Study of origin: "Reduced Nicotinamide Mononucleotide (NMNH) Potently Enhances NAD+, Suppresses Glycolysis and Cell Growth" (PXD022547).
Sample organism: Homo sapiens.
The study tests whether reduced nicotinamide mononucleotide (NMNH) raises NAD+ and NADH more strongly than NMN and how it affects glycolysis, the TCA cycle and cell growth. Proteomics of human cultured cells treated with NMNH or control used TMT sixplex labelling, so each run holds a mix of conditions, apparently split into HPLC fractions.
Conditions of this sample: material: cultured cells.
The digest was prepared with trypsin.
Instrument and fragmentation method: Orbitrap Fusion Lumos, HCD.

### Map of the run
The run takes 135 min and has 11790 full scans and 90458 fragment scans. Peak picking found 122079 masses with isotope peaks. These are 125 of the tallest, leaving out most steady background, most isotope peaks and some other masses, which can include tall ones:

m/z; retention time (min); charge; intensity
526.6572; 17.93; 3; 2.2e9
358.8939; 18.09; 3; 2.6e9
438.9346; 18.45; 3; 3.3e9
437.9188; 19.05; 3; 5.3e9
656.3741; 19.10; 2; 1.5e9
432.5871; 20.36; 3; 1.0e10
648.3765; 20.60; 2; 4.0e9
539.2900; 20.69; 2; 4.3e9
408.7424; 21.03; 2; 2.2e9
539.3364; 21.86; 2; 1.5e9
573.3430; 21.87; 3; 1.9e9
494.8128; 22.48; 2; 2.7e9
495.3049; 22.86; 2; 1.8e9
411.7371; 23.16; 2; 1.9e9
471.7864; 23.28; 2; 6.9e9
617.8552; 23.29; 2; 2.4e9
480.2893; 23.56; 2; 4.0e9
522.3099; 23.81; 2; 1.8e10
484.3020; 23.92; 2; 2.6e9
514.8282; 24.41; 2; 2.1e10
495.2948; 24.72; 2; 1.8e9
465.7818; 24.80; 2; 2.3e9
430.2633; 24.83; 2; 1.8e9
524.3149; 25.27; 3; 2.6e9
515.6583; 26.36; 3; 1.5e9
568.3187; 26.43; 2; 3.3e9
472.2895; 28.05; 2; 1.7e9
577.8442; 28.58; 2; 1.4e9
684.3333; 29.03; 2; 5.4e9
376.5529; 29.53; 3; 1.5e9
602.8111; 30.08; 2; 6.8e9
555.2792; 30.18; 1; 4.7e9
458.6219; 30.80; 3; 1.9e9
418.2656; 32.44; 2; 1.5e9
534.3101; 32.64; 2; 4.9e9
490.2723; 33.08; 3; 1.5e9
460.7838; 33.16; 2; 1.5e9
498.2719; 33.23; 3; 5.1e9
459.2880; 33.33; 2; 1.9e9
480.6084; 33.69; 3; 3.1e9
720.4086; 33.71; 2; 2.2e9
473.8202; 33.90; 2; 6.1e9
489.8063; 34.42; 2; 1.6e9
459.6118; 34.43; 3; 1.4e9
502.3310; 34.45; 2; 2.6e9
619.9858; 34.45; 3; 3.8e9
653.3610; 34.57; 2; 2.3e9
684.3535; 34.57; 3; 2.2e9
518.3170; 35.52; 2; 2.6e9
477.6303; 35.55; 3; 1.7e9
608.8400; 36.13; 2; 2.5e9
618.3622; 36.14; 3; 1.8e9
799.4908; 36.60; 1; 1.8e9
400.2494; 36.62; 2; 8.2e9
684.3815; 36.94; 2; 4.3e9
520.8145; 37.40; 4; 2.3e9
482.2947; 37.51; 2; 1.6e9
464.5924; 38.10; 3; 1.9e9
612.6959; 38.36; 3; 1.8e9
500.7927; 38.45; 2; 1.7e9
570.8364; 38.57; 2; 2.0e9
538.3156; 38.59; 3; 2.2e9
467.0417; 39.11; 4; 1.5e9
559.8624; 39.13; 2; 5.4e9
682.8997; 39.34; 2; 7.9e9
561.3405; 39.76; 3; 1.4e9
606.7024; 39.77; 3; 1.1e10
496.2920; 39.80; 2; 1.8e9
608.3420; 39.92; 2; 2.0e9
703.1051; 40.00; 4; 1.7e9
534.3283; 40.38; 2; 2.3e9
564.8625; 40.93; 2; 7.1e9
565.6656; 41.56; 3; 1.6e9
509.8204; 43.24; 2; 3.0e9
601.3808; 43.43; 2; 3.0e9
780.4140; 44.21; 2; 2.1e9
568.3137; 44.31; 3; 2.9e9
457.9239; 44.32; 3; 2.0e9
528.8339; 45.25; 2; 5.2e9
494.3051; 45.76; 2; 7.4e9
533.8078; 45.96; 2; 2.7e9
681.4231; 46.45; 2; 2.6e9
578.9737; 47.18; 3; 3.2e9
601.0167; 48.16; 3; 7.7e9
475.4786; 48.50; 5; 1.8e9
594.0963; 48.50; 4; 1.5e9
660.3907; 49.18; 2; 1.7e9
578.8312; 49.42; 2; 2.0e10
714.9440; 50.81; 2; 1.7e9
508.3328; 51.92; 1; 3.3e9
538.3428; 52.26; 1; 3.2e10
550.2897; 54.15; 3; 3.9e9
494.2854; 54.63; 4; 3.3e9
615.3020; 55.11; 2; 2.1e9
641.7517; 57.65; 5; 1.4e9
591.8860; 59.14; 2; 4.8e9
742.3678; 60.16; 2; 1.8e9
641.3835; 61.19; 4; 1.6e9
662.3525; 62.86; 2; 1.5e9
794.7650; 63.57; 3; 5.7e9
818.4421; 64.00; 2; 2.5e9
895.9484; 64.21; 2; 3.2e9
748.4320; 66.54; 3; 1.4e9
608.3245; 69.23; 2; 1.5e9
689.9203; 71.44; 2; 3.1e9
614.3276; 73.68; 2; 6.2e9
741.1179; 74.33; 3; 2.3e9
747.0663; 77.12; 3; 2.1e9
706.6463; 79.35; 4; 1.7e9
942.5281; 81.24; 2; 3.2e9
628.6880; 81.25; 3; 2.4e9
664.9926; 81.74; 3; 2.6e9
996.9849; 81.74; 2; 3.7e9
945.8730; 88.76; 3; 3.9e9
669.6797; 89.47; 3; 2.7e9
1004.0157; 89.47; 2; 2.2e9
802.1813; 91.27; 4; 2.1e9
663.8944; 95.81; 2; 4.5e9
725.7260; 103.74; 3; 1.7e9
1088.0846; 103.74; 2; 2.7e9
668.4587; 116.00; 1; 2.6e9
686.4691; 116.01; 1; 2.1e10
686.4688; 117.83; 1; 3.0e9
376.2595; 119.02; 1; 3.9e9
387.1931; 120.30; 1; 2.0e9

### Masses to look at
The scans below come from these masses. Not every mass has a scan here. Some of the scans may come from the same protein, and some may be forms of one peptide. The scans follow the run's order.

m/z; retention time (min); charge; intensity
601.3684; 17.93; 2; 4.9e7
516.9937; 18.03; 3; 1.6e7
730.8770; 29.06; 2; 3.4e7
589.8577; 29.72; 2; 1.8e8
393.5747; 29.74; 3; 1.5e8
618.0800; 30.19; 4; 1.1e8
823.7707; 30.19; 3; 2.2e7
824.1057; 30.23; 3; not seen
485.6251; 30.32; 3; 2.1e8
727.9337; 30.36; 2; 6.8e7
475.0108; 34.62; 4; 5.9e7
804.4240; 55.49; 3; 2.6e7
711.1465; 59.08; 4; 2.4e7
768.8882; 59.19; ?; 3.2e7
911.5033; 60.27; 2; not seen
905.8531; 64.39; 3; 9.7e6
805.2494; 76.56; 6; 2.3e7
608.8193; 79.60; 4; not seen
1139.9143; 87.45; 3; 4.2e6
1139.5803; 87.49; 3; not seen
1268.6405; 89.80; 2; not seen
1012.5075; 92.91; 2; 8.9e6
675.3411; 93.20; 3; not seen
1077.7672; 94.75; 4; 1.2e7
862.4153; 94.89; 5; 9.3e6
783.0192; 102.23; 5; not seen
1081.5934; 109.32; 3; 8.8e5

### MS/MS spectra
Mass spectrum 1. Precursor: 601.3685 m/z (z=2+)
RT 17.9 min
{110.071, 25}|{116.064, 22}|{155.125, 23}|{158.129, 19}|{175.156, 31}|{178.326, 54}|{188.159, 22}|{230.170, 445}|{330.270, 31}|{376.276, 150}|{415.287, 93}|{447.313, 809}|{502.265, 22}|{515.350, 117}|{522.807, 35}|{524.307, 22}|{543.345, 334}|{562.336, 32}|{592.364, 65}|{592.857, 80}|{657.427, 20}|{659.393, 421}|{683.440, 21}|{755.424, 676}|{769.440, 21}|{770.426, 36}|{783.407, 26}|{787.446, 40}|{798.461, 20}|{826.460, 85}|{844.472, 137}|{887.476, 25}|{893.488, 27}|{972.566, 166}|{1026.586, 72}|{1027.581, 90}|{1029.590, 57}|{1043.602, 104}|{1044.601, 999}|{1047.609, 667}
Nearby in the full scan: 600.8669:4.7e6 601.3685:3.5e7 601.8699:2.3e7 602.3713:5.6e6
Top candidate: K[TMT6plex]GQPDAK[TMT6plex] - 80% / [TMT6plex]-KGQPDAK[TMT6plex] - 15%
Peaks accounted for, assuming the first: y1 +K[TMT6plex] = 376.276; y2 +A = 447.313; y3 +D = 562.336; y4 +P = 659.393; y5 +Q = 787.446; y6 +G = 844.472; b2 +K[TMT6plex]G = 415.287; b3 +Q = 543.345; b5 +PD = 755.424; b6 +A = 826.460; y5-18 = 769.440; y5-17 = 770.426; a1 = 330.270; a3 = 515.350; a6 = 798.461; parent-18(2+) = 592.364; parent-17(2+) = 592.857; tag ion = 230.170

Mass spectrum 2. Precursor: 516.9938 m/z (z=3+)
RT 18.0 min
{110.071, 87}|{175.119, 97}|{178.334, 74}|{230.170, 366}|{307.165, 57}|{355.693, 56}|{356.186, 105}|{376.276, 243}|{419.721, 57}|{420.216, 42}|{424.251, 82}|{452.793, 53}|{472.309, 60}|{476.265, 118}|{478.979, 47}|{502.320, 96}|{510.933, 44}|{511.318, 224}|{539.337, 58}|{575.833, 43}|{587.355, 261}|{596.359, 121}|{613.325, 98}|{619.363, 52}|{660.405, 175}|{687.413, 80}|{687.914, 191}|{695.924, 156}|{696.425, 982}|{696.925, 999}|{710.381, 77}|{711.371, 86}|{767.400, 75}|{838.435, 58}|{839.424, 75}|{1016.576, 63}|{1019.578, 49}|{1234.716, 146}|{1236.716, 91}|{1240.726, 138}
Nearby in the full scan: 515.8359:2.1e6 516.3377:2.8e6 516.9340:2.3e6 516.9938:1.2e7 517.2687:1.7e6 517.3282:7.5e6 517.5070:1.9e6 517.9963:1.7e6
Top candidate: no peptide assigned

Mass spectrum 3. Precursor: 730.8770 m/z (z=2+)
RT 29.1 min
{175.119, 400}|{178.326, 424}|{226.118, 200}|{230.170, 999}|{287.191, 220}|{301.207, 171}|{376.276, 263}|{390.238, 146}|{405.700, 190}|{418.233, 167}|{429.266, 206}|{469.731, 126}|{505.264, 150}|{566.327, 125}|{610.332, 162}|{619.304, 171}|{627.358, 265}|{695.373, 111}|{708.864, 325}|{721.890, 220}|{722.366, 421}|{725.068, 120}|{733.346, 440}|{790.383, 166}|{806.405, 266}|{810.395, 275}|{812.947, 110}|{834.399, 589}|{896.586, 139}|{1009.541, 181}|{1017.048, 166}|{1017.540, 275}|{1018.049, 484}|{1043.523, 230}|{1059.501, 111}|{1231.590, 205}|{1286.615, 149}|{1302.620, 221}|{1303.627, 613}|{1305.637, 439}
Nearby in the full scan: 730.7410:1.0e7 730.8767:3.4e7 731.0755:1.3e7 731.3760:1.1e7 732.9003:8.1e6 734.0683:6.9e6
Top candidate: [TMT6plex]-GMSNNTPQLNR - 99%
Peaks accounted for: y1 +R = 175.119; y5 = 627.358; y9 = 1043.523; b1 +[TMT6plex]-G = 287.191; b2 +M = 418.233; b3 +S = 505.264; b4 +N = 619.304; b5 +N = 733.346; b6 +T = 834.399; b8 +PQ = 1059.501; y5-17 = 610.332; a2 = 390.238; a6 = 806.405; parent-17(2+) = 722.366; tag ion = 230.170

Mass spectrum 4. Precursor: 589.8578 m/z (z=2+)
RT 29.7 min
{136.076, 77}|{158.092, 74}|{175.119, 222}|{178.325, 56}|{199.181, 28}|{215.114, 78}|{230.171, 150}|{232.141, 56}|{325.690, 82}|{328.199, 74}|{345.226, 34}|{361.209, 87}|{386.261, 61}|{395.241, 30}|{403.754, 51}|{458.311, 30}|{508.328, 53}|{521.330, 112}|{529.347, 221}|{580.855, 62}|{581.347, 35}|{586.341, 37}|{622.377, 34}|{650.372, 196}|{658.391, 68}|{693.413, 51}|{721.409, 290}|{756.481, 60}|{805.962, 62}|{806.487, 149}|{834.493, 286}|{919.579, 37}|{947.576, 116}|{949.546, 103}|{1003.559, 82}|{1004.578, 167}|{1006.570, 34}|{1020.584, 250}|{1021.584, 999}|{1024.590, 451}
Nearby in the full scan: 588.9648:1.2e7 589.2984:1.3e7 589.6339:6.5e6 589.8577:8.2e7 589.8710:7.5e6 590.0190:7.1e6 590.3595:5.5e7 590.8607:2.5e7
Top candidate: YK[TMT6plex]EALLGR - 99%
Peaks accounted for: y1 +R = 175.119; y2 +G = 232.141; y3 +L = 345.226; y4 +L = 458.311; y5 +A = 529.347; y6 +E = 658.391; y7(2+) +K[TMT6plex] = 508.328; b2 +YK[TMT6plex] = 521.330; b3 +E = 650.372; b4 +A = 721.409; b4(2+) = 361.209; b5 +L = 834.493; b6 +L = 947.576; y1-17 = 158.092; y2-17 = 215.114; y3-17 = 328.199; a3 = 622.377; a4 = 693.413; a6 = 919.579; parent-18(2+) = 580.855; parent-17(2+) = 581.347; Y immonium = 136.076; tag ion = 230.171

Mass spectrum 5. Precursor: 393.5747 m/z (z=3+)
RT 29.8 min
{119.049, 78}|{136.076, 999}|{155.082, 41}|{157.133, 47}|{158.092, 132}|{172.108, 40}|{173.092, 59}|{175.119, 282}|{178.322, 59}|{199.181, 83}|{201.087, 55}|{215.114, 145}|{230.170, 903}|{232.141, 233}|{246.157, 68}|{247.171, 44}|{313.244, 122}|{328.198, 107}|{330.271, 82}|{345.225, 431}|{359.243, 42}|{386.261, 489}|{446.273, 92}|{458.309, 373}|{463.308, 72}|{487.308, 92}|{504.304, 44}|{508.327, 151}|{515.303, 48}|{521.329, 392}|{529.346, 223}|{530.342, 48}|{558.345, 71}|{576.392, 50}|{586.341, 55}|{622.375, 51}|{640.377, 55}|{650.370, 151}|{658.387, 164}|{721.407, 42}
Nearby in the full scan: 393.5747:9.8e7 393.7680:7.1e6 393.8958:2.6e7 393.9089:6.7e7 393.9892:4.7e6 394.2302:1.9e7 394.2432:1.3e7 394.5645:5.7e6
The same neutral mass as scan 4, at another charge and at about the same time. Shared peaks include that scan's b4, y1, y2, y3, y4, y5, y6 and y7(2+).
Top candidate: YK[TMT6plex]EALLGR - 99%
Peaks accounted for: y1 +R = 175.119; y2 +G = 232.141; y3 +L = 345.225; y4 +L = 458.309; y5 +A = 529.346; y6 +E = 658.387; y7(2+) +K[TMT6plex] = 508.327; b2 +YK[TMT6plex] = 521.329; b3 +E = 650.370; b4 +A = 721.407; y1-17 = 158.092; y2-17 = 215.114; y3-17 = 328.198; y6-18 = 640.377; b2-17 = 504.304; a3 = 622.375; internal-EA-28 = 173.092; internal-EA = 201.087; internal-K[TMT6plex]E = 487.308; internal-K[TMT6plex]EA = 558.345; Y immonium = 136.076; tag ion = 230.170

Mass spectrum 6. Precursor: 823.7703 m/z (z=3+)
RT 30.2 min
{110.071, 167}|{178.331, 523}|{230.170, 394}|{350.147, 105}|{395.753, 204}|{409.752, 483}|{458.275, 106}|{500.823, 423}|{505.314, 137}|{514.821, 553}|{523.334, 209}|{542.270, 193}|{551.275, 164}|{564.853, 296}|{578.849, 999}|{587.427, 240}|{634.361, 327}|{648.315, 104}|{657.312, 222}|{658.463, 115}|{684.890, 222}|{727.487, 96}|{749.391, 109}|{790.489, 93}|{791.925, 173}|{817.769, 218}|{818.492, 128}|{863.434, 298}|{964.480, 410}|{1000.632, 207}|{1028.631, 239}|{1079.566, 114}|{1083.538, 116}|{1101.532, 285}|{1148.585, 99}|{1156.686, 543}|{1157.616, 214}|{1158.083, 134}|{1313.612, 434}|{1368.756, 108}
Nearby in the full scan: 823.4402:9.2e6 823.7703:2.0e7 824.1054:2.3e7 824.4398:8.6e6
Top candidate: [TMT6plex]-K[TMT6plex]AC[Carbamidomethyl]PLQPDHTNDEK[TMT6plex]E - 99%
Peaks accounted for: y2 +K[TMT6plex]E = 505.314; y3 +E = 634.361; y4 +D = 749.391; y5 +N = 863.434; y6 +T = 964.480; y7 +H = 1101.532; y7(2+) = 551.275; y9 +PD = 1313.612; y9(2+) = 657.312; b1 +[TMT6plex]-K[TMT6plex] = 587.427; b2 +A = 658.463; b3 +C[Carbamidomethyl] = 818.492; b3(2+) = 409.752; b4(2+) +P = 458.275; b5 +L = 1028.631; b5(2+) = 514.821; b6 +Q = 1156.686; b6(2+) = 578.849; b8 +PD = 1368.756; b8(2+) = 684.890; y7-18 = 1083.538; y7-18(2+) = 542.270; y9-18(2+) = 648.315; a3 = 790.489; a5 = 1000.632; parent-18(3+) = 817.769; internal-PDH = 350.147; H immonium = 110.071; tag ion = 230.170

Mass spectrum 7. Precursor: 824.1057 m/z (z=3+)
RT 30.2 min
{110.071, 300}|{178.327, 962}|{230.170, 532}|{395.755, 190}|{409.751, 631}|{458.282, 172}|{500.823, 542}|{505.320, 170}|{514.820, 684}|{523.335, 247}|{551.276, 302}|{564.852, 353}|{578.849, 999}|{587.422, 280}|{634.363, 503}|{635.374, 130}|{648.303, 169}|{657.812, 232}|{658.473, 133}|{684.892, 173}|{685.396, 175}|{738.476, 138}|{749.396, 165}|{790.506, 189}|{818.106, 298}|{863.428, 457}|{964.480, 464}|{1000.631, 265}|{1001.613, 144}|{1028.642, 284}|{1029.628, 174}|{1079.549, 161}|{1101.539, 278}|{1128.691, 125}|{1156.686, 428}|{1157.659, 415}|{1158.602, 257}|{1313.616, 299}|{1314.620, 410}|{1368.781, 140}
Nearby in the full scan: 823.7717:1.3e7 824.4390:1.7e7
Top candidate: [TMT6plex]-K[TMT6plex]AC[Carbamidomethyl]PLQPDHTNDEK[TMT6plex]E as its M+1 isotope - 99%
Peaks accounted for: y2 +K[TMT6plex]E = 505.320; y3 +E = 634.363; y4 +D = 749.396; y5 +N = 863.428; y6 +T = 964.480; y7 +H = 1101.539; y7(2+) = 551.276; y9 +PD = 1313.616; b1 +[TMT6plex]-K[TMT6plex] = 587.422; b2 +A = 658.473; b3(2+) +C[Carbamidomethyl] = 409.751; b4(2+) +P = 458.282; b5 +L = 1028.642; b5(2+) = 514.820; b6 +Q = 1156.686; b6(2+) = 578.849; b8 +PD = 1368.781; b8(2+) = 684.892; y9-18(2+) = 648.303; a3 = 790.506; parent-17(3+) = 818.106; H immonium = 110.071; tag ion = 230.170; b8(2+)+i = 685.396; y9+i = 1314.620

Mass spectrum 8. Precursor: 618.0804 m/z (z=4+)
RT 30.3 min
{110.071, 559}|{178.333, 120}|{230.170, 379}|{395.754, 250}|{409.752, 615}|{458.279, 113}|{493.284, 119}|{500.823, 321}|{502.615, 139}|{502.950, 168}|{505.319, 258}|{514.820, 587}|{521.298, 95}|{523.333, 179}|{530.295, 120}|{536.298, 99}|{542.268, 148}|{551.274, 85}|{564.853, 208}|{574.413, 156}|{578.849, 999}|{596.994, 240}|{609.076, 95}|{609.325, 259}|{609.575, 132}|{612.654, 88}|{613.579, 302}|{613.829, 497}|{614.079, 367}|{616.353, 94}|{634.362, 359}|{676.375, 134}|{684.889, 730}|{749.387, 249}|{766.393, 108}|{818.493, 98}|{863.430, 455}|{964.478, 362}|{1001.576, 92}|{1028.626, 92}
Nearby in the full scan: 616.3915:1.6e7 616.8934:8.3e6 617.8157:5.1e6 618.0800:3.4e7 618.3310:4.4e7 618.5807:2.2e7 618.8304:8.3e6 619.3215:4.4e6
The same neutral mass as scan 6, in a different charge state and at about the same time. The peaks in common include that scan's b6(2+), b8(2+), y2, y3, y4, y5, y6 and y7(2+).
Top candidate: [TMT6plex]-K[TMT6plex]AC[Carbamidomethyl]PLQPDHTNDEK[TMT6plex]E - 99%
Peaks accounted for: y2 +K[TMT6plex]E = 505.319; y3 +E = 634.362; y4 +D = 749.387; y5 +N = 863.430; y6 +T = 964.478; y7(2+) +H = 551.274; b3 +[TMT6plex]-K[TMT6plex]AC[Carbamidomethyl] = 818.493; b3(2+) = 409.752; b4(2+) +P = 458.279; b5 +L = 1028.626; b5(2+) = 514.820; b6(2+) +Q = 578.849; b8(2+) +PD = 684.889; b9(3+) +H = 502.615; b10(3+) +T = 536.298; b12(3+) +ND = 612.654; y3-18 = 616.353; y7-18(2+) = 542.268; b8-17(2+) = 676.375; parent-18(4+) = 613.579; parent-17(4+) = 613.829; H immonium = 110.071; tag ion = 230.170; b9(3+)+i = 502.950; parent-17(4+)+i = 614.079

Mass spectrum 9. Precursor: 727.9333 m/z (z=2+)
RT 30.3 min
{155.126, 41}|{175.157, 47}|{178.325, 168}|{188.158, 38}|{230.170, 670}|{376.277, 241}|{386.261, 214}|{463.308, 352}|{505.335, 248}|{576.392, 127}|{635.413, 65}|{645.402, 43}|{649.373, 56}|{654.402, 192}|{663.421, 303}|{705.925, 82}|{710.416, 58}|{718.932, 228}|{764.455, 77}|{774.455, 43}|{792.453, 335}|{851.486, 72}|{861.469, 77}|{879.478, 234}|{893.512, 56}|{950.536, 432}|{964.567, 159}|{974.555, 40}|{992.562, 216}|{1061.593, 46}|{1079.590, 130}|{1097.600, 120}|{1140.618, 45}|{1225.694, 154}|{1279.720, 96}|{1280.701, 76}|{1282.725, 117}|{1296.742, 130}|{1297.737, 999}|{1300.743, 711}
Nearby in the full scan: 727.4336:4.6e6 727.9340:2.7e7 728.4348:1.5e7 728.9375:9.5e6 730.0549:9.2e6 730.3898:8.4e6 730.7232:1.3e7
Top candidate: FK[TMT6plex]GTESISK[TMT6plex] - 99%
Peaks accounted for: y1 +K[TMT6plex] = 376.277; y2 +S = 463.308; y3 +I = 576.392; y4 +S = 663.421; y6 +TE = 893.512; y7 +G = 950.536; y8(2+) +K[TMT6plex] = 654.402; b2 +FK[TMT6plex] = 505.335; b5 +GTE = 792.453; b6 +S = 879.478; b7 +I = 992.562; b8 +S = 1079.590; y5-18 = 774.455; b6-18 = 861.469; b7-18 = 974.555; b8-18 = 1061.593; a5 = 764.455; a6 = 851.486; a7 = 964.567; parent-18(2+) = 718.932; tag ion = 230.170

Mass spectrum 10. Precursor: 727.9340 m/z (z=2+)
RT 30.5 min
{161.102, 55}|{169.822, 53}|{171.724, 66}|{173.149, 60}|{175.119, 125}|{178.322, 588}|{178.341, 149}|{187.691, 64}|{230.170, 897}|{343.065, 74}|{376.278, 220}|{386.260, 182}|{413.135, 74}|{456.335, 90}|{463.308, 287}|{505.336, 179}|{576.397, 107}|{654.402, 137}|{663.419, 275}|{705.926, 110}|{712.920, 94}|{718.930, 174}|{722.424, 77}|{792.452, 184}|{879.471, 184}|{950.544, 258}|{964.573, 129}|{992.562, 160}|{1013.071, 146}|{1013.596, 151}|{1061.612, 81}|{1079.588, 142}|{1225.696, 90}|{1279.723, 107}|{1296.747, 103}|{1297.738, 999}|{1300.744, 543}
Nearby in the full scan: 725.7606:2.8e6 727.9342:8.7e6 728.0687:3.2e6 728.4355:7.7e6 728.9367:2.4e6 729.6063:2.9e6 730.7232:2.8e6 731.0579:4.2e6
The same precursor as scan 9 and at about the same time. Recurring here: that scan's b7, b8, y1, y2, y3, y4, y7 and y8(2+).
Top candidate: FK[TMT6plex]GTESISK[TMT6plex] - 99%
Peaks accounted for: y1 +K[TMT6plex] = 376.278; y2 +S = 463.308; y3 +I = 576.397; y4 +S = 663.419; y7 +GTE = 950.544; y8(2+) +K[TMT6plex] = 654.402; b2 +FK[TMT6plex] = 505.336; b5 +GTE = 792.452; b6 +S = 879.471; b7 +I = 992.562; b8 +S = 1079.588; a7 = 964.573; parent-18(2+) = 718.930; tag ion = 230.170

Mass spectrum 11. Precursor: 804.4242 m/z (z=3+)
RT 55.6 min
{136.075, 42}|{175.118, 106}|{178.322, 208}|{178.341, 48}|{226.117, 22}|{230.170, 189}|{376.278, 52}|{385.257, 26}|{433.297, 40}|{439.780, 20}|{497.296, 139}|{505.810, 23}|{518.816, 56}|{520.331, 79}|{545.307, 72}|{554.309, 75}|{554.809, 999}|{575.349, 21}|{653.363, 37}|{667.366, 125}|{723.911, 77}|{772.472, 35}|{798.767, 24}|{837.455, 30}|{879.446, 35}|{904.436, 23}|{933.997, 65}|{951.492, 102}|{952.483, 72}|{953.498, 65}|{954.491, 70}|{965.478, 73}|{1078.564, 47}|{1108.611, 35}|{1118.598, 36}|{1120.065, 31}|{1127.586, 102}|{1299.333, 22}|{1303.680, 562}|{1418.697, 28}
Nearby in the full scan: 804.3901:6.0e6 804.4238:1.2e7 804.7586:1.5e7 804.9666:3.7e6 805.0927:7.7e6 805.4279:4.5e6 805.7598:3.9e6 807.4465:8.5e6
Top candidate: [TMT6plex]-GSFK[TMT6plex]DDPQLYQEIQER - 90%
Peaks accounted for: y1 +R = 175.118; y4 +IQE = 545.307; y7 +YQE = 965.478; y8 +L = 1078.564; y10 +PQ = 1303.680; y11 +D = 1418.697; b4(2+) = 439.780; b5(2+) +D = 497.296; b6 +D = 1108.611; b6(2+) = 554.809; b8(2+) +PQ = 667.366; b9(2+) +L = 723.911; b12(2+) +YQE = 933.997; parent-17(3+) = 798.767; Y immonium = 136.075; tag ion = 230.170

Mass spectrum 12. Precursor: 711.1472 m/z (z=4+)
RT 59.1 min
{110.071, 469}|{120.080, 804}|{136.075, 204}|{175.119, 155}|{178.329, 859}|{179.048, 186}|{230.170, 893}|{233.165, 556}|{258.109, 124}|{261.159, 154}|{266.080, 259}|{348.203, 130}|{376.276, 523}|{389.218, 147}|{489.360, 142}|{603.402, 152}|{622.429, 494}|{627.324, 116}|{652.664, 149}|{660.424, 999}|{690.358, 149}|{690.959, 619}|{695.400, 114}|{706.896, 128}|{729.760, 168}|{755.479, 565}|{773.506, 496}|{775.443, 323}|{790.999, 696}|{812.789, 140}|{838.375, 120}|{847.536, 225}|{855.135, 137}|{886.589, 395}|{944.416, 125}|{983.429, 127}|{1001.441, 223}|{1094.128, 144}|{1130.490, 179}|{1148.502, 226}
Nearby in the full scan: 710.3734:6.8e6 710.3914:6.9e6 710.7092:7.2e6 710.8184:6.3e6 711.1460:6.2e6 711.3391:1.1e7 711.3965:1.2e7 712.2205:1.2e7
Top candidate: FLQEHGSDSFLAEHK[TMT6plex]LLGNIK[TMT6plex] - 99%
Peaks accounted for: y1 +K[TMT6plex] = 376.276; y2 +I = 489.360; y3 +N = 603.402; y4 +G = 660.424; y5 +L = 773.506; y6 +L = 886.589; y7(2+) +K[TMT6plex] = 622.429; y8(2+) +H = 690.959; y9(2+) +E = 755.479; y10(2+) +A = 790.999; y11(2+) +L = 847.536; y16(2+) = 1094.128; y16(3+) = 729.760; y17(3+) +H = 775.443; b2 +FL = 261.159; b3 +Q = 389.218; b9 = 1001.441; b10 +F = 1148.502; b15(3+) = 652.664; b16(3+) +L = 690.358; b9-18 = 983.429; b10-18 = 1130.490; a2 = 233.165; parent-17(4+) = 706.896; internal-QE = 258.109; internal-AEHK[TMT6plex] = 695.400; H immonium = 110.071; F immonium = 120.080; tag ion = 230.170

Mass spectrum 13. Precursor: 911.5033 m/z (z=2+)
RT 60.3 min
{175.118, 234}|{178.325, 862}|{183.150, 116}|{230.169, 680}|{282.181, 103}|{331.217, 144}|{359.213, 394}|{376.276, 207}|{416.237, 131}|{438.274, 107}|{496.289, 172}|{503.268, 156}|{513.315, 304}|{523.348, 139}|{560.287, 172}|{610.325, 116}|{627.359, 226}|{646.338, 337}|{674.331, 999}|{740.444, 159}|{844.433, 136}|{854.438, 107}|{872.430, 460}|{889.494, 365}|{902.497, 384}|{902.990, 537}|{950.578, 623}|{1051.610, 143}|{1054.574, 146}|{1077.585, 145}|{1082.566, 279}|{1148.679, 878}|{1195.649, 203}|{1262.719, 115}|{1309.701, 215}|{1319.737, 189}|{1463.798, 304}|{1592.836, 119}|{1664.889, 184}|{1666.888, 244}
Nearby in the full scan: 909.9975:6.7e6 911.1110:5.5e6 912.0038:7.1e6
Top candidate: [TMT6plex]-EGSGNPTPLINPLAGR - 99%
Peaks accounted for: y1 +R = 175.118; y5 = 513.315; y6 +N = 627.359; y7 +I = 740.444; y9 +PL = 950.578; y11 +PT = 1148.679; y12 +N = 1262.719; y13 +G = 1319.737; y15 +GS = 1463.798; b1 +[TMT6plex]-E = 359.213; b2 +G = 416.237; b3 +S = 503.268; b4 +G = 560.287; b5 +N = 674.331; b7 +PT = 872.430; b9 +PL = 1082.566; b10 +I = 1195.649; b11 +N = 1309.701; y5-17 = 496.289; y6-17 = 610.325; a1 = 331.217; a5 = 646.338; a7 = 844.433; a9 = 1054.574; parent-18(2+) = 902.497; parent-17(2+) = 902.990; internal-PLA = 282.181; internal-PLIN = 438.274; tag ion = 230.169

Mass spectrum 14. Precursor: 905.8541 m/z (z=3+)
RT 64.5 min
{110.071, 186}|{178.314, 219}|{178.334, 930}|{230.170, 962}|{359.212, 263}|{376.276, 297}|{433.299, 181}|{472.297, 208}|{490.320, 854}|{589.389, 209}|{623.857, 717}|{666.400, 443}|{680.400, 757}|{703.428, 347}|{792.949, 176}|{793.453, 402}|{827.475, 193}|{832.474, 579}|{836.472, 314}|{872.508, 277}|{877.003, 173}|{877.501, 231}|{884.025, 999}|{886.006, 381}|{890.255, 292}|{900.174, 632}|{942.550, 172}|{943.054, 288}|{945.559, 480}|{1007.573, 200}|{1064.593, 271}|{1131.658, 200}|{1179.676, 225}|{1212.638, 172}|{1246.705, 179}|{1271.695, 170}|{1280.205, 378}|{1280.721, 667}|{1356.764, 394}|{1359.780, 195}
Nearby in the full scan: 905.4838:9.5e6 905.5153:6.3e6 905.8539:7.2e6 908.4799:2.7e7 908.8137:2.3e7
Top candidate: [TMT6plex]-EISESK[TMT6plex]NLPQSVIENVGGK[TMT6plex] - 99%
Peaks accounted for: y1 +K[TMT6plex] = 376.276; y2 +G = 433.299; y3 +G = 490.320; y4 +V = 589.389; y5 +N = 703.428; y6 +E = 832.474; y7 +I = 945.559; y9 +SV = 1131.658; y11 +PQ = 1356.764; b1 +[TMT6plex]-E = 359.212; b2 +I = 472.297; b7 = 1246.705; b7(2+) = 623.857; b8 +L = 1359.780; b8(2+) = 680.400; b10(2+) +PQ = 792.949; b11(2+) +S = 836.472; b12(2+) +V = 886.006; b13(2+) +I = 942.550; b11-18(2+) = 827.475; b12-18(2+) = 877.003; b12-17(2+) = 877.501; parent-17(3+) = 900.174; tag ion = 230.170; b13(2+)+i = 943.054

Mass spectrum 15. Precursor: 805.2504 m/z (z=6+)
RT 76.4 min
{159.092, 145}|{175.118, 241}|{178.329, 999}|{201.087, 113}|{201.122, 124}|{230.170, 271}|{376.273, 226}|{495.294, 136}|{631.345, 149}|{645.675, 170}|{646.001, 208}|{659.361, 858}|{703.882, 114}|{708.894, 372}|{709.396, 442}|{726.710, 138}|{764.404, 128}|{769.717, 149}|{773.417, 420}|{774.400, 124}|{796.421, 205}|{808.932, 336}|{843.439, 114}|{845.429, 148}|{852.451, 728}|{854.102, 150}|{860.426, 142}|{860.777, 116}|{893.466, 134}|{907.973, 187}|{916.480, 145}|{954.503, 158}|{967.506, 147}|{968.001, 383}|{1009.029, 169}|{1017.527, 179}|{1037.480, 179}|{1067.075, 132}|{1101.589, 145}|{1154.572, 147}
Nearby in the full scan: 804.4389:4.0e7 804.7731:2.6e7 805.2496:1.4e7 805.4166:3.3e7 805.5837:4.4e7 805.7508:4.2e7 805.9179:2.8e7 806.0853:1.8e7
Top candidate: no reliable match

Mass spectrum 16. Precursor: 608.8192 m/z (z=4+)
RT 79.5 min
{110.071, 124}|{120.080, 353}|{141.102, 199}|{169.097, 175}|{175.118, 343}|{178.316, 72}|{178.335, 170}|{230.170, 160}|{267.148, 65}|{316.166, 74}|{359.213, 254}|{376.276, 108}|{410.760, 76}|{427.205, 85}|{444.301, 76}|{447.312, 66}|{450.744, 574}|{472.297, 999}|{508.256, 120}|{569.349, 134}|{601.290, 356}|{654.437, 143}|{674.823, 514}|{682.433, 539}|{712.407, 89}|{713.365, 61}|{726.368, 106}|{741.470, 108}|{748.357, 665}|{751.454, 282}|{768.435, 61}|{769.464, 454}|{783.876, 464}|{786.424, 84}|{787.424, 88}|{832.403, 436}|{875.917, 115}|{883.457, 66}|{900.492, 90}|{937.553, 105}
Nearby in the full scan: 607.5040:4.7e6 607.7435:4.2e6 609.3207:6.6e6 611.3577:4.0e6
Top candidate: [TMT6plex]-ELPLSPAFFGEDGIFRHDR - 99%
Peaks accounted for: y1 +R = 175.118; y3 +HD = 427.205; y7(2+) = 450.744; y8(2+) +D = 508.256; y10(2+) +GE = 601.290; y11(2+) +F = 674.823; y12(2+) +F = 748.357; y13(2+) +A = 783.876; y14(2+) +P = 832.403; y15(2+) +S = 875.917; b1 +[TMT6plex]-E = 359.213; b2 +L = 472.297; b3 +P = 569.349; b4 +L = 682.433; b5 +S = 769.464; b7 +PA = 937.553; y7-17 = 883.457; b5-18 = 751.454; a2 = 444.301; a4 = 654.437; a5 = 741.470; internal-PA-28 = 141.102; internal-PA = 169.097; internal-PAF = 316.166; H immonium = 110.071; F immonium = 120.080; tag ion = 230.170

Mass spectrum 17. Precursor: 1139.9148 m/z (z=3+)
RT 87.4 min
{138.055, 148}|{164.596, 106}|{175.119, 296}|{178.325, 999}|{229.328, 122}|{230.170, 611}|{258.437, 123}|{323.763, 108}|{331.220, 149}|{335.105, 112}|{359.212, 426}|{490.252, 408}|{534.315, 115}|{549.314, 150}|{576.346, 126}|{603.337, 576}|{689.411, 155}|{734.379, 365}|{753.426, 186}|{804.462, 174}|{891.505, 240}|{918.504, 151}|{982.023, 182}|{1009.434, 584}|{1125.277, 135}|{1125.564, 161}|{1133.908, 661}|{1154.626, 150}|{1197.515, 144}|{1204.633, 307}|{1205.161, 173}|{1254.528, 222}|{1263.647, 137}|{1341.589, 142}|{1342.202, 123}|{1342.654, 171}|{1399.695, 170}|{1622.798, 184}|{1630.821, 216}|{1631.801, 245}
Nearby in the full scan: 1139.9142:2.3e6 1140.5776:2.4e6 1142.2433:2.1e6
Top candidate: [TMT6plex]-EMLMC[Carbamidomethyl]DTSGSIQLSEEQK[TMT6plex]SALAFLNR as its M+1 isotope - 98%
Peaks accounted for: y1 +R = 175.119; y4 +FLN = 549.314; y7 +ALA = 804.462; y8 +S = 891.505; y11(2+) +EQK[TMT6plex] = 753.426; b1 +[TMT6plex]-E = 359.212; b2 +M = 490.252; b3 +L = 603.337; b4 +M = 734.379; b6 +C[Carbamidomethyl]D = 1009.434; b8 +TS = 1197.515; b9 +G = 1254.528; b20(2+) = 1342.654; a1 = 331.220; parent-17(3+) = 1133.908; tag ion = 230.170

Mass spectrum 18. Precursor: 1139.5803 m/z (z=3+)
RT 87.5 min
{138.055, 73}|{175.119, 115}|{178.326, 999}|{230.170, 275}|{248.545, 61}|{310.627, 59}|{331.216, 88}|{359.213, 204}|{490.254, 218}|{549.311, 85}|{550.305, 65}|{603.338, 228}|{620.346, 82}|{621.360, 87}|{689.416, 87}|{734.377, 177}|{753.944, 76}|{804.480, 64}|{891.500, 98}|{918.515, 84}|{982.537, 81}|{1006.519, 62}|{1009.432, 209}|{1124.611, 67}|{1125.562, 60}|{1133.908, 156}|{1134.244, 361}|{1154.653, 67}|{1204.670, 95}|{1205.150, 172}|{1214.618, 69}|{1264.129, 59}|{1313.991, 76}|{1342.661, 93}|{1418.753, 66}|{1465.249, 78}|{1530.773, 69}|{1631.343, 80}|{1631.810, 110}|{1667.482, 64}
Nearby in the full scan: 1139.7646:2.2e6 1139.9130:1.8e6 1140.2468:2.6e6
Top candidate: [TMT6plex]-EMLMC[Carbamidomethyl]DTSGSIQLSEEQK[TMT6plex]SALAFLNR - 90%
Peaks accounted for: y1 +R = 175.119; y4 +FLN = 549.311; y5 +A = 620.346; y7 +AL = 804.480; y8 +S = 891.500; y20(2+) = 1204.670; b1 +[TMT6plex]-E = 359.213; b2 +M = 490.254; b3 +L = 603.338; b4 +M = 734.377; b6 +C[Carbamidomethyl]D = 1009.432; b20(2+) = 1342.661; a1 = 331.216; parent-17(3+) = 1133.908; tag ion = 230.170; parent-17(3+)+i = 1134.244

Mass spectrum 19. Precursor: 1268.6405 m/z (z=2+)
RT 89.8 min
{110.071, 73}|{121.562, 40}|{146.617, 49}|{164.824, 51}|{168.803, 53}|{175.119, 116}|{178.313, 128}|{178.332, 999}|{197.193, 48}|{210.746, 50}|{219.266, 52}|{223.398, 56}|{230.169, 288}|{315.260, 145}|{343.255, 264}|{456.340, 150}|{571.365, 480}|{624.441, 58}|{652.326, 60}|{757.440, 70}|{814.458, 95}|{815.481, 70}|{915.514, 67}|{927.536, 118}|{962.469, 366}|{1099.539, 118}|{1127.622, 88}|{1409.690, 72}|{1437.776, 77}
Top candidate: [TMT6plex]-LIDWGLAEFYHPGQEYNVR - 99%
Peaks accounted for: y1 +R = 175.119; y8 = 962.469; y9 +H = 1099.539; b1 +[TMT6plex]-L = 343.255; b2 +I = 456.340; b3 +D = 571.365; b4 +W = 757.440; b5 +G = 814.458; b6 +L = 927.536; b8 +AE = 1127.622; b10 +FY = 1437.776; a1 = 315.260; H immonium = 110.071; tag ion = 230.169

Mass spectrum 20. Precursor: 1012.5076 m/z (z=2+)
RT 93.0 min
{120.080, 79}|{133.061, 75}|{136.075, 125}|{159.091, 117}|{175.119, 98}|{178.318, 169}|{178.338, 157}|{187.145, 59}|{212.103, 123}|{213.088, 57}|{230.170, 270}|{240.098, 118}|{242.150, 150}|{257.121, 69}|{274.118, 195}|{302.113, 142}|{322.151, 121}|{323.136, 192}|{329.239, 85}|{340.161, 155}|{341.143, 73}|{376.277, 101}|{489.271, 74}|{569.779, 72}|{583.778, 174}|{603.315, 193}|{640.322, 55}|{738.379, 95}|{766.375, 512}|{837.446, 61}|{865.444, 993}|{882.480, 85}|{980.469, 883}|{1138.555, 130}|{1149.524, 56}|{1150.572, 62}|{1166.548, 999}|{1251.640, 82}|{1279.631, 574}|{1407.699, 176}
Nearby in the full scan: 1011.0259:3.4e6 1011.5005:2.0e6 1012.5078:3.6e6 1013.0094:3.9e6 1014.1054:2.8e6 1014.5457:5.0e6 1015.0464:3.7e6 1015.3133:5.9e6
Top candidate: [TMT6plex]-VC[Carbamidomethyl]NYVN[Deamidated]WIQQTIAAN - 99%
Peaks accounted for: y1 +N = 133.061; b1 +[TMT6plex]-V = 329.239; b2 +C[Carbamidomethyl] = 489.271; b3 +N = 603.315; b4 +Y = 766.375; b5 +V = 865.444; b6 +N[Deamidated] = 980.469; b7 +W = 1166.548; b8 +I = 1279.631; b9 +Q = 1407.699; b7-17 = 1149.524; a4 = 738.379; a5 = 837.446; a7 = 1138.555; a8 = 1251.640; internal-IQ = 242.150; internal-N[Deamidated]W-28 = 274.118; internal-N[Deamidated]W = 302.113; Y immonium = 136.075; W immonium = 159.091; tag ion = 230.170

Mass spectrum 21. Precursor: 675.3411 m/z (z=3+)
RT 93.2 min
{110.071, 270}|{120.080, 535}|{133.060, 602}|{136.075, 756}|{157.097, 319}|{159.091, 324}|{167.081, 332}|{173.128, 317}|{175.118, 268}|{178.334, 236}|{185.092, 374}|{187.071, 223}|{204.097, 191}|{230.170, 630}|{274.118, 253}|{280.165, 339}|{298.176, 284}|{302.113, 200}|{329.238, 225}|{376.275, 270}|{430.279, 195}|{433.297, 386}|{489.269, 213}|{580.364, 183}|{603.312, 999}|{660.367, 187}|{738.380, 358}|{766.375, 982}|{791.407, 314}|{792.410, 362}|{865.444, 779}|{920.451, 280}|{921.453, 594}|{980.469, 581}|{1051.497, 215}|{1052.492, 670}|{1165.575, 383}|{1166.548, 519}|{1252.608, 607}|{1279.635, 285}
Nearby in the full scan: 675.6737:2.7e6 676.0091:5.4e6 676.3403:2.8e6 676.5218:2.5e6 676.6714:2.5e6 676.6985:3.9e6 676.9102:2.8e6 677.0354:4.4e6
The same neutral mass as scan 20, at another charge and at about the same time. Shared peaks include that scan's b2, b3, b4, b5, b6, b7, b8 and y1.
Top candidate: [TMT6plex]-VC[Carbamidomethyl]NYVN[Deamidated]WIQQTIAAN - 99%
Peaks accounted for: y1 +N = 133.060; y2 +A = 204.097; b1 +[TMT6plex]-V = 329.238; b2 +C[Carbamidomethyl] = 489.269; b3 +N = 603.312; b4 +Y = 766.375; b5 +V = 865.444; b6 +N[Deamidated] = 980.469; b7 +W = 1166.548; b8 +I = 1279.635; y2-17 = 187.071; a4 = 738.380; internal-N[Deamidated]W-28 = 274.118; internal-N[Deamidated]W = 302.113; Y immonium = 136.075; W immonium = 159.091; tag ion = 230.170

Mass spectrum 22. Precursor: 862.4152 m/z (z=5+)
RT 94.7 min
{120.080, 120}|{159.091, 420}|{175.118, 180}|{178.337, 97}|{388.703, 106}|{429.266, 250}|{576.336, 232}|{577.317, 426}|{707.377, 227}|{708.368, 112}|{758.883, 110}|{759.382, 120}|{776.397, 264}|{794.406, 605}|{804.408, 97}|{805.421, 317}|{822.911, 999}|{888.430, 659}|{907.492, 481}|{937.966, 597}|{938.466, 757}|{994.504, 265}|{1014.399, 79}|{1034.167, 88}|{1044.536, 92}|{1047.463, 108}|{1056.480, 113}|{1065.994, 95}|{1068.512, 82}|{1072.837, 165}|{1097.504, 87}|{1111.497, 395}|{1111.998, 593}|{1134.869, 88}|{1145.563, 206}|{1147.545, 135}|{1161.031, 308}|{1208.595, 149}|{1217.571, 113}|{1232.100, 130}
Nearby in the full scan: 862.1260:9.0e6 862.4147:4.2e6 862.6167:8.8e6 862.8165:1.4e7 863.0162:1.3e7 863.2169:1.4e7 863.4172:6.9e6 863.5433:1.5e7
Top candidate: [TMT6plex]-AQFMSLWDGLDTDHSC[Carbamidomethyl]QVIVMGATNRPQDLDSAIMR - 99%
Peaks accounted for: y1 +R = 175.118; y5 = 577.317; y7 +LD = 805.421; y10 +PQD = 1145.563; y13(2+) +TNR = 758.883; y15(2+) +GA = 822.911; y16(2+) +M = 888.430; y17(2+) +V = 937.966; y18(2+) +I = 994.504; y28(3+) = 1034.167; b2 +[TMT6plex]-AQ = 429.266; b3 +F = 576.336; b4 +M = 707.377; b5 +S = 794.406; b6 +L = 907.492; b8 +WD = 1208.595; b16(2+) = 1047.463; b17(2+) +Q = 1111.497; b18(2+) +V = 1161.031; b19(2+) +I = 1217.571; b5-18 = 776.397; F immonium = 120.080; W immonium = 159.091; y13(2+)+i = 759.382; y17(2+)+i = 938.466; b17(2+)+i = 1111.998

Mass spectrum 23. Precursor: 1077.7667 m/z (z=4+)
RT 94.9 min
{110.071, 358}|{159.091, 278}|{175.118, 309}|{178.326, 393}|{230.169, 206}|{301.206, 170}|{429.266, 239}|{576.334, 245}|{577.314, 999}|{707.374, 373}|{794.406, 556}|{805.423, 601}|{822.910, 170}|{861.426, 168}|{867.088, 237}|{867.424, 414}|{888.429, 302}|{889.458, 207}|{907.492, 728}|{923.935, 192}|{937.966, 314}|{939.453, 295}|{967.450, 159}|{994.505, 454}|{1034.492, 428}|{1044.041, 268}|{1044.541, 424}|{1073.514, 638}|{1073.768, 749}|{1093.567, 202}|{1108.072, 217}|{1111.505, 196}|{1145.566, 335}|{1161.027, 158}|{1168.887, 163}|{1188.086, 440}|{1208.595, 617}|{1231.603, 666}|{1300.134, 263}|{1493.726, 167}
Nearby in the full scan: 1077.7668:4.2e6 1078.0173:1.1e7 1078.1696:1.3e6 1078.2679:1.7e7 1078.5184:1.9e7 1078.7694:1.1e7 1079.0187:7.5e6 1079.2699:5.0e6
The same neutral mass as scan 22, in a different charge state and at about the same time. Shared peaks include scan 22's y1, y5, y7, y10, y15(2+), y16(2+), y17(2+) and y18(2+).
Top candidate: [TMT6plex]-AQFMSLWDGLDTDHSC[Carbamidomethyl]QVIVMGATNRPQDLDSAIMR - 99%
Peaks accounted for: y1 +R = 175.118; y5 = 577.314; y7 +LD = 805.423; y10 +PQD = 1145.566; y15(2+) = 822.910; y16(2+) +M = 888.429; y17(2+) +V = 937.966; y18(2+) +I = 994.505; y19(2+) +V = 1044.041; y20(2+) +Q = 1108.072; y21(2+) +C[Carbamidomethyl] = 1188.086; y22(2+) +S = 1231.603; y23(2+) +H = 1300.134; y23(3+) = 867.088; b1 +[TMT6plex]-A = 301.206; b2 +Q = 429.266; b3 +F = 576.334; b4 +M = 707.374; b5 +S = 794.406; b6 +L = 907.492; b7 +W = 1093.567; b8 +D = 1208.595; b11 +GLD = 1493.726; b14(2+) +TDH = 923.935; b15(2+) +S = 967.450; b17(2+) +C[Carbamidomethyl]Q = 1111.505; b18(2+) +V = 1161.027; parent-17(4+) = 1073.514; H immonium = 110.071; W immonium = 159.091; tag ion = 230.169; y23(3+)+i = 867.424; y19(2+)+i = 1044.541; parent-17(4+)+i = 1073.768

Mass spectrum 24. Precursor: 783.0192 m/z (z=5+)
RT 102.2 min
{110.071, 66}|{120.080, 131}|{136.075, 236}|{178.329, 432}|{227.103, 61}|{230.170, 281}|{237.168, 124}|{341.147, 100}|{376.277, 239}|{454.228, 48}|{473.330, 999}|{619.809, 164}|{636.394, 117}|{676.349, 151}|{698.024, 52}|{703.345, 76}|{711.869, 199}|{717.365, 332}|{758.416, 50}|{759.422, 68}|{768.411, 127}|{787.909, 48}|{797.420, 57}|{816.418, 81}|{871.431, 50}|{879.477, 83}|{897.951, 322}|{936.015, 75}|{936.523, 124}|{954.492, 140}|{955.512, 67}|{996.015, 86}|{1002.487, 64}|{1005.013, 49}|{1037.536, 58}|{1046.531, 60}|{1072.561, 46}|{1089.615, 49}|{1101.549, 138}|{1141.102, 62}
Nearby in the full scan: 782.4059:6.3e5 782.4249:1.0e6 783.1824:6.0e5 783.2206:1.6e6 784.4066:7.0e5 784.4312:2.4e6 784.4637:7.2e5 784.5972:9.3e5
Top candidate: [TMT6plex]-AAETDPGMVHLALGSDLTTLGLNLNSPENLYPK[TMT6plex] as its M+1 isotope - 98%
Peaks accounted for: y1 +K[TMT6plex] = 376.277; y2 +P = 473.330; y2(2+) = 237.168; y3 +Y = 636.394; y7 = 1089.615; b5 = 717.365; b7 +PG = 871.431; b8 +M = 1002.487; b9 +V = 1101.549; b10(2+) +H = 619.809; b11(2+) +L = 676.349; b12(2+) +A = 711.869; b13(2+) +L = 768.411; b16(2+) +GSD = 897.951; b17(2+) +L = 954.492; b18(2+) +T = 1005.013; b14-18(2+) = 787.909; b18-18(2+) = 996.015; b19-18(2+) = 1046.531; internal-PE = 227.103; internal-PEN = 341.147; internal-PENL = 454.228; H immonium = 110.071; Y immonium = 136.075; tag ion = 230.170

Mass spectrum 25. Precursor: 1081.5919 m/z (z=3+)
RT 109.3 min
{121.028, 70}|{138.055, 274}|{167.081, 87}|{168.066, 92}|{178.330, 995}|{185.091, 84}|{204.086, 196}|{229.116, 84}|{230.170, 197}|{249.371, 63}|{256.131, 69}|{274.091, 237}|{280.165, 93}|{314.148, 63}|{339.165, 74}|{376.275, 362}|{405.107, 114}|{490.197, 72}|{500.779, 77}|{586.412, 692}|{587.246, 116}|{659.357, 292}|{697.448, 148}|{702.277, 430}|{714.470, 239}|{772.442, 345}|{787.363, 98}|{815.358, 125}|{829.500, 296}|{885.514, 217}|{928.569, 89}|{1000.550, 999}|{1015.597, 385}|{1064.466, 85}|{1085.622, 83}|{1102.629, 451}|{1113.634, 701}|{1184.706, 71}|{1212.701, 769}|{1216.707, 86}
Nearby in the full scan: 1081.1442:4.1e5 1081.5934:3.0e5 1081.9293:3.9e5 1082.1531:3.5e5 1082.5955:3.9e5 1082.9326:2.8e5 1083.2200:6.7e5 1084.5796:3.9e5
Top candidate: unassigned
Seems to contain ions of: [TMT6plex]-NLSDLIDLVPSLC[Carbamidomethyl]EDLLSSVDQPLK[TMT6plex] (3+), giving y1 = 376.275; y3 = 586.412; b4 = 659.357; y4 = 714.470; b5 = 772.442; y5 = 829.500; y6 = 928.569; b7 = 1000.550; y7 = 1015.597; y8 = 1102.629; b8 = 1113.634; b9 = 1212.701

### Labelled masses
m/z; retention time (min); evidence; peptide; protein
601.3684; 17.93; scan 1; K[TMT6plex]GQPDAK[TMT6plex] (site uncertain); FKBP3
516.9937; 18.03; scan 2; unassigned; -
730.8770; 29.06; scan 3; [TMT6plex]-GMSNNTPQLNR; CNOT2
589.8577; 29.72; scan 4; YK[TMT6plex]EALLGR; ARHGDIA
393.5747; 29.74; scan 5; YK[TMT6plex]EALLGR; ARHGDIA
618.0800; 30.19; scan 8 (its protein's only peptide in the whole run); [TMT6plex]-K[TMT6plex]AC[Carbamidomethyl]PLQPDHTNDEK[TMT6plex]E; PCLAF (rests on one peptide)
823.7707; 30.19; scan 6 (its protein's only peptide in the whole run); [TMT6plex]-K[TMT6plex]AC[Carbamidomethyl]PLQPDHTNDEK[TMT6plex]E; PCLAF (rests on one peptide)
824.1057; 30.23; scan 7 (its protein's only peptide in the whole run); [TMT6plex]-K[TMT6plex]AC[Carbamidomethyl]PLQPDHTNDEK[TMT6plex]E as its M+1 isotope; PCLAF (rests on one peptide)
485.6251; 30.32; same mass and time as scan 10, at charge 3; FK[TMT6plex]GTESISK[TMT6plex]; FKBP3
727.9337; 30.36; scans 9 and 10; FK[TMT6plex]GTESISK[TMT6plex]; FKBP3
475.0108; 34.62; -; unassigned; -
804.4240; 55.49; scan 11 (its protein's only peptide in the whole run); [TMT6plex]-GSFK[TMT6plex]DDPQLYQEIQER; ARHGEF16 (rests on one peptide)
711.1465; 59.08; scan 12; FLQEHGSDSFLAEHK[TMT6plex]LLGNIK[TMT6plex]; FKBP3
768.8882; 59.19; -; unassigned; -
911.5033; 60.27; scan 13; [TMT6plex]-EGSGNPTPLINPLAGR; CNOT2
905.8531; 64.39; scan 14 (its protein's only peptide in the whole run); [TMT6plex]-EISESK[TMT6plex]NLPQSVIENVGGK[TMT6plex]; PAPOLA (rests on one peptide)
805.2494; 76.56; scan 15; unassigned; -
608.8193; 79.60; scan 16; [TMT6plex]-ELPLSPAFFGEDGIFRHDR; PBXIP1
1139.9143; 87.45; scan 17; [TMT6plex]-EMLMC[Carbamidomethyl]DTSGSIQLSEEQK[TMT6plex]SALAFLNR as its M+1 isotope; RACGAP1
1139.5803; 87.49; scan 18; [TMT6plex]-EMLMC[Carbamidomethyl]DTSGSIQLSEEQK[TMT6plex]SALAFLNR; RACGAP1
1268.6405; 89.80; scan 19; [TMT6plex]-LIDWGLAEFYHPGQEYNVR; CSNK2A1 (or a close relative)
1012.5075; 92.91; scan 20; [TMT6plex]-VC[Carbamidomethyl]NYVN[Deamidated]WIQQTIAAN; Trypsin (P00761) of Sus scrofa, a contaminant
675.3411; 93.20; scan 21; [TMT6plex]-VC[Carbamidomethyl]NYVN[Deamidated]WIQQTIAAN; Trypsin (P00761) of Sus scrofa, a contaminant
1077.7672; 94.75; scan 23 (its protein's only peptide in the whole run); [TMT6plex]-AQFMSLWDGLDTDHSC[Carbamidomethyl]QVIVMGATNRPQDLDSAIMR; ATAD1 (rests on one peptide)
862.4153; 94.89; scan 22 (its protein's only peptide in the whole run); [TMT6plex]-AQFMSLWDGLDTDHSC[Carbamidomethyl]QVIVMGATNRPQDLDSAIMR; ATAD1 (rests on one peptide)
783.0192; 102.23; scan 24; [TMT6plex]-AAETDPGMVHLALGSDLTTLGLNLNSPENLYPK[TMT6plex] as its M+1 isotope; CNOT2
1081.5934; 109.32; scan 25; unassigned; -

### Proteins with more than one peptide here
- Scans 1, 9, 10 and 12: 3 peptides of Peptidyl-prolyl cis-trans isomerase FKBP3 (FKBP3, Q00688). These scans cover residues 28-48, 72-80 and 201-207 of its 224 residues.
- Scans 3, 13 and 24: 3 peptides of CCR4-NOT transcription complex subunit 2 (CNOT2, Q9NZN8). These scans cover residues 88-98, 240-255 and 366-398 of its 540 residues.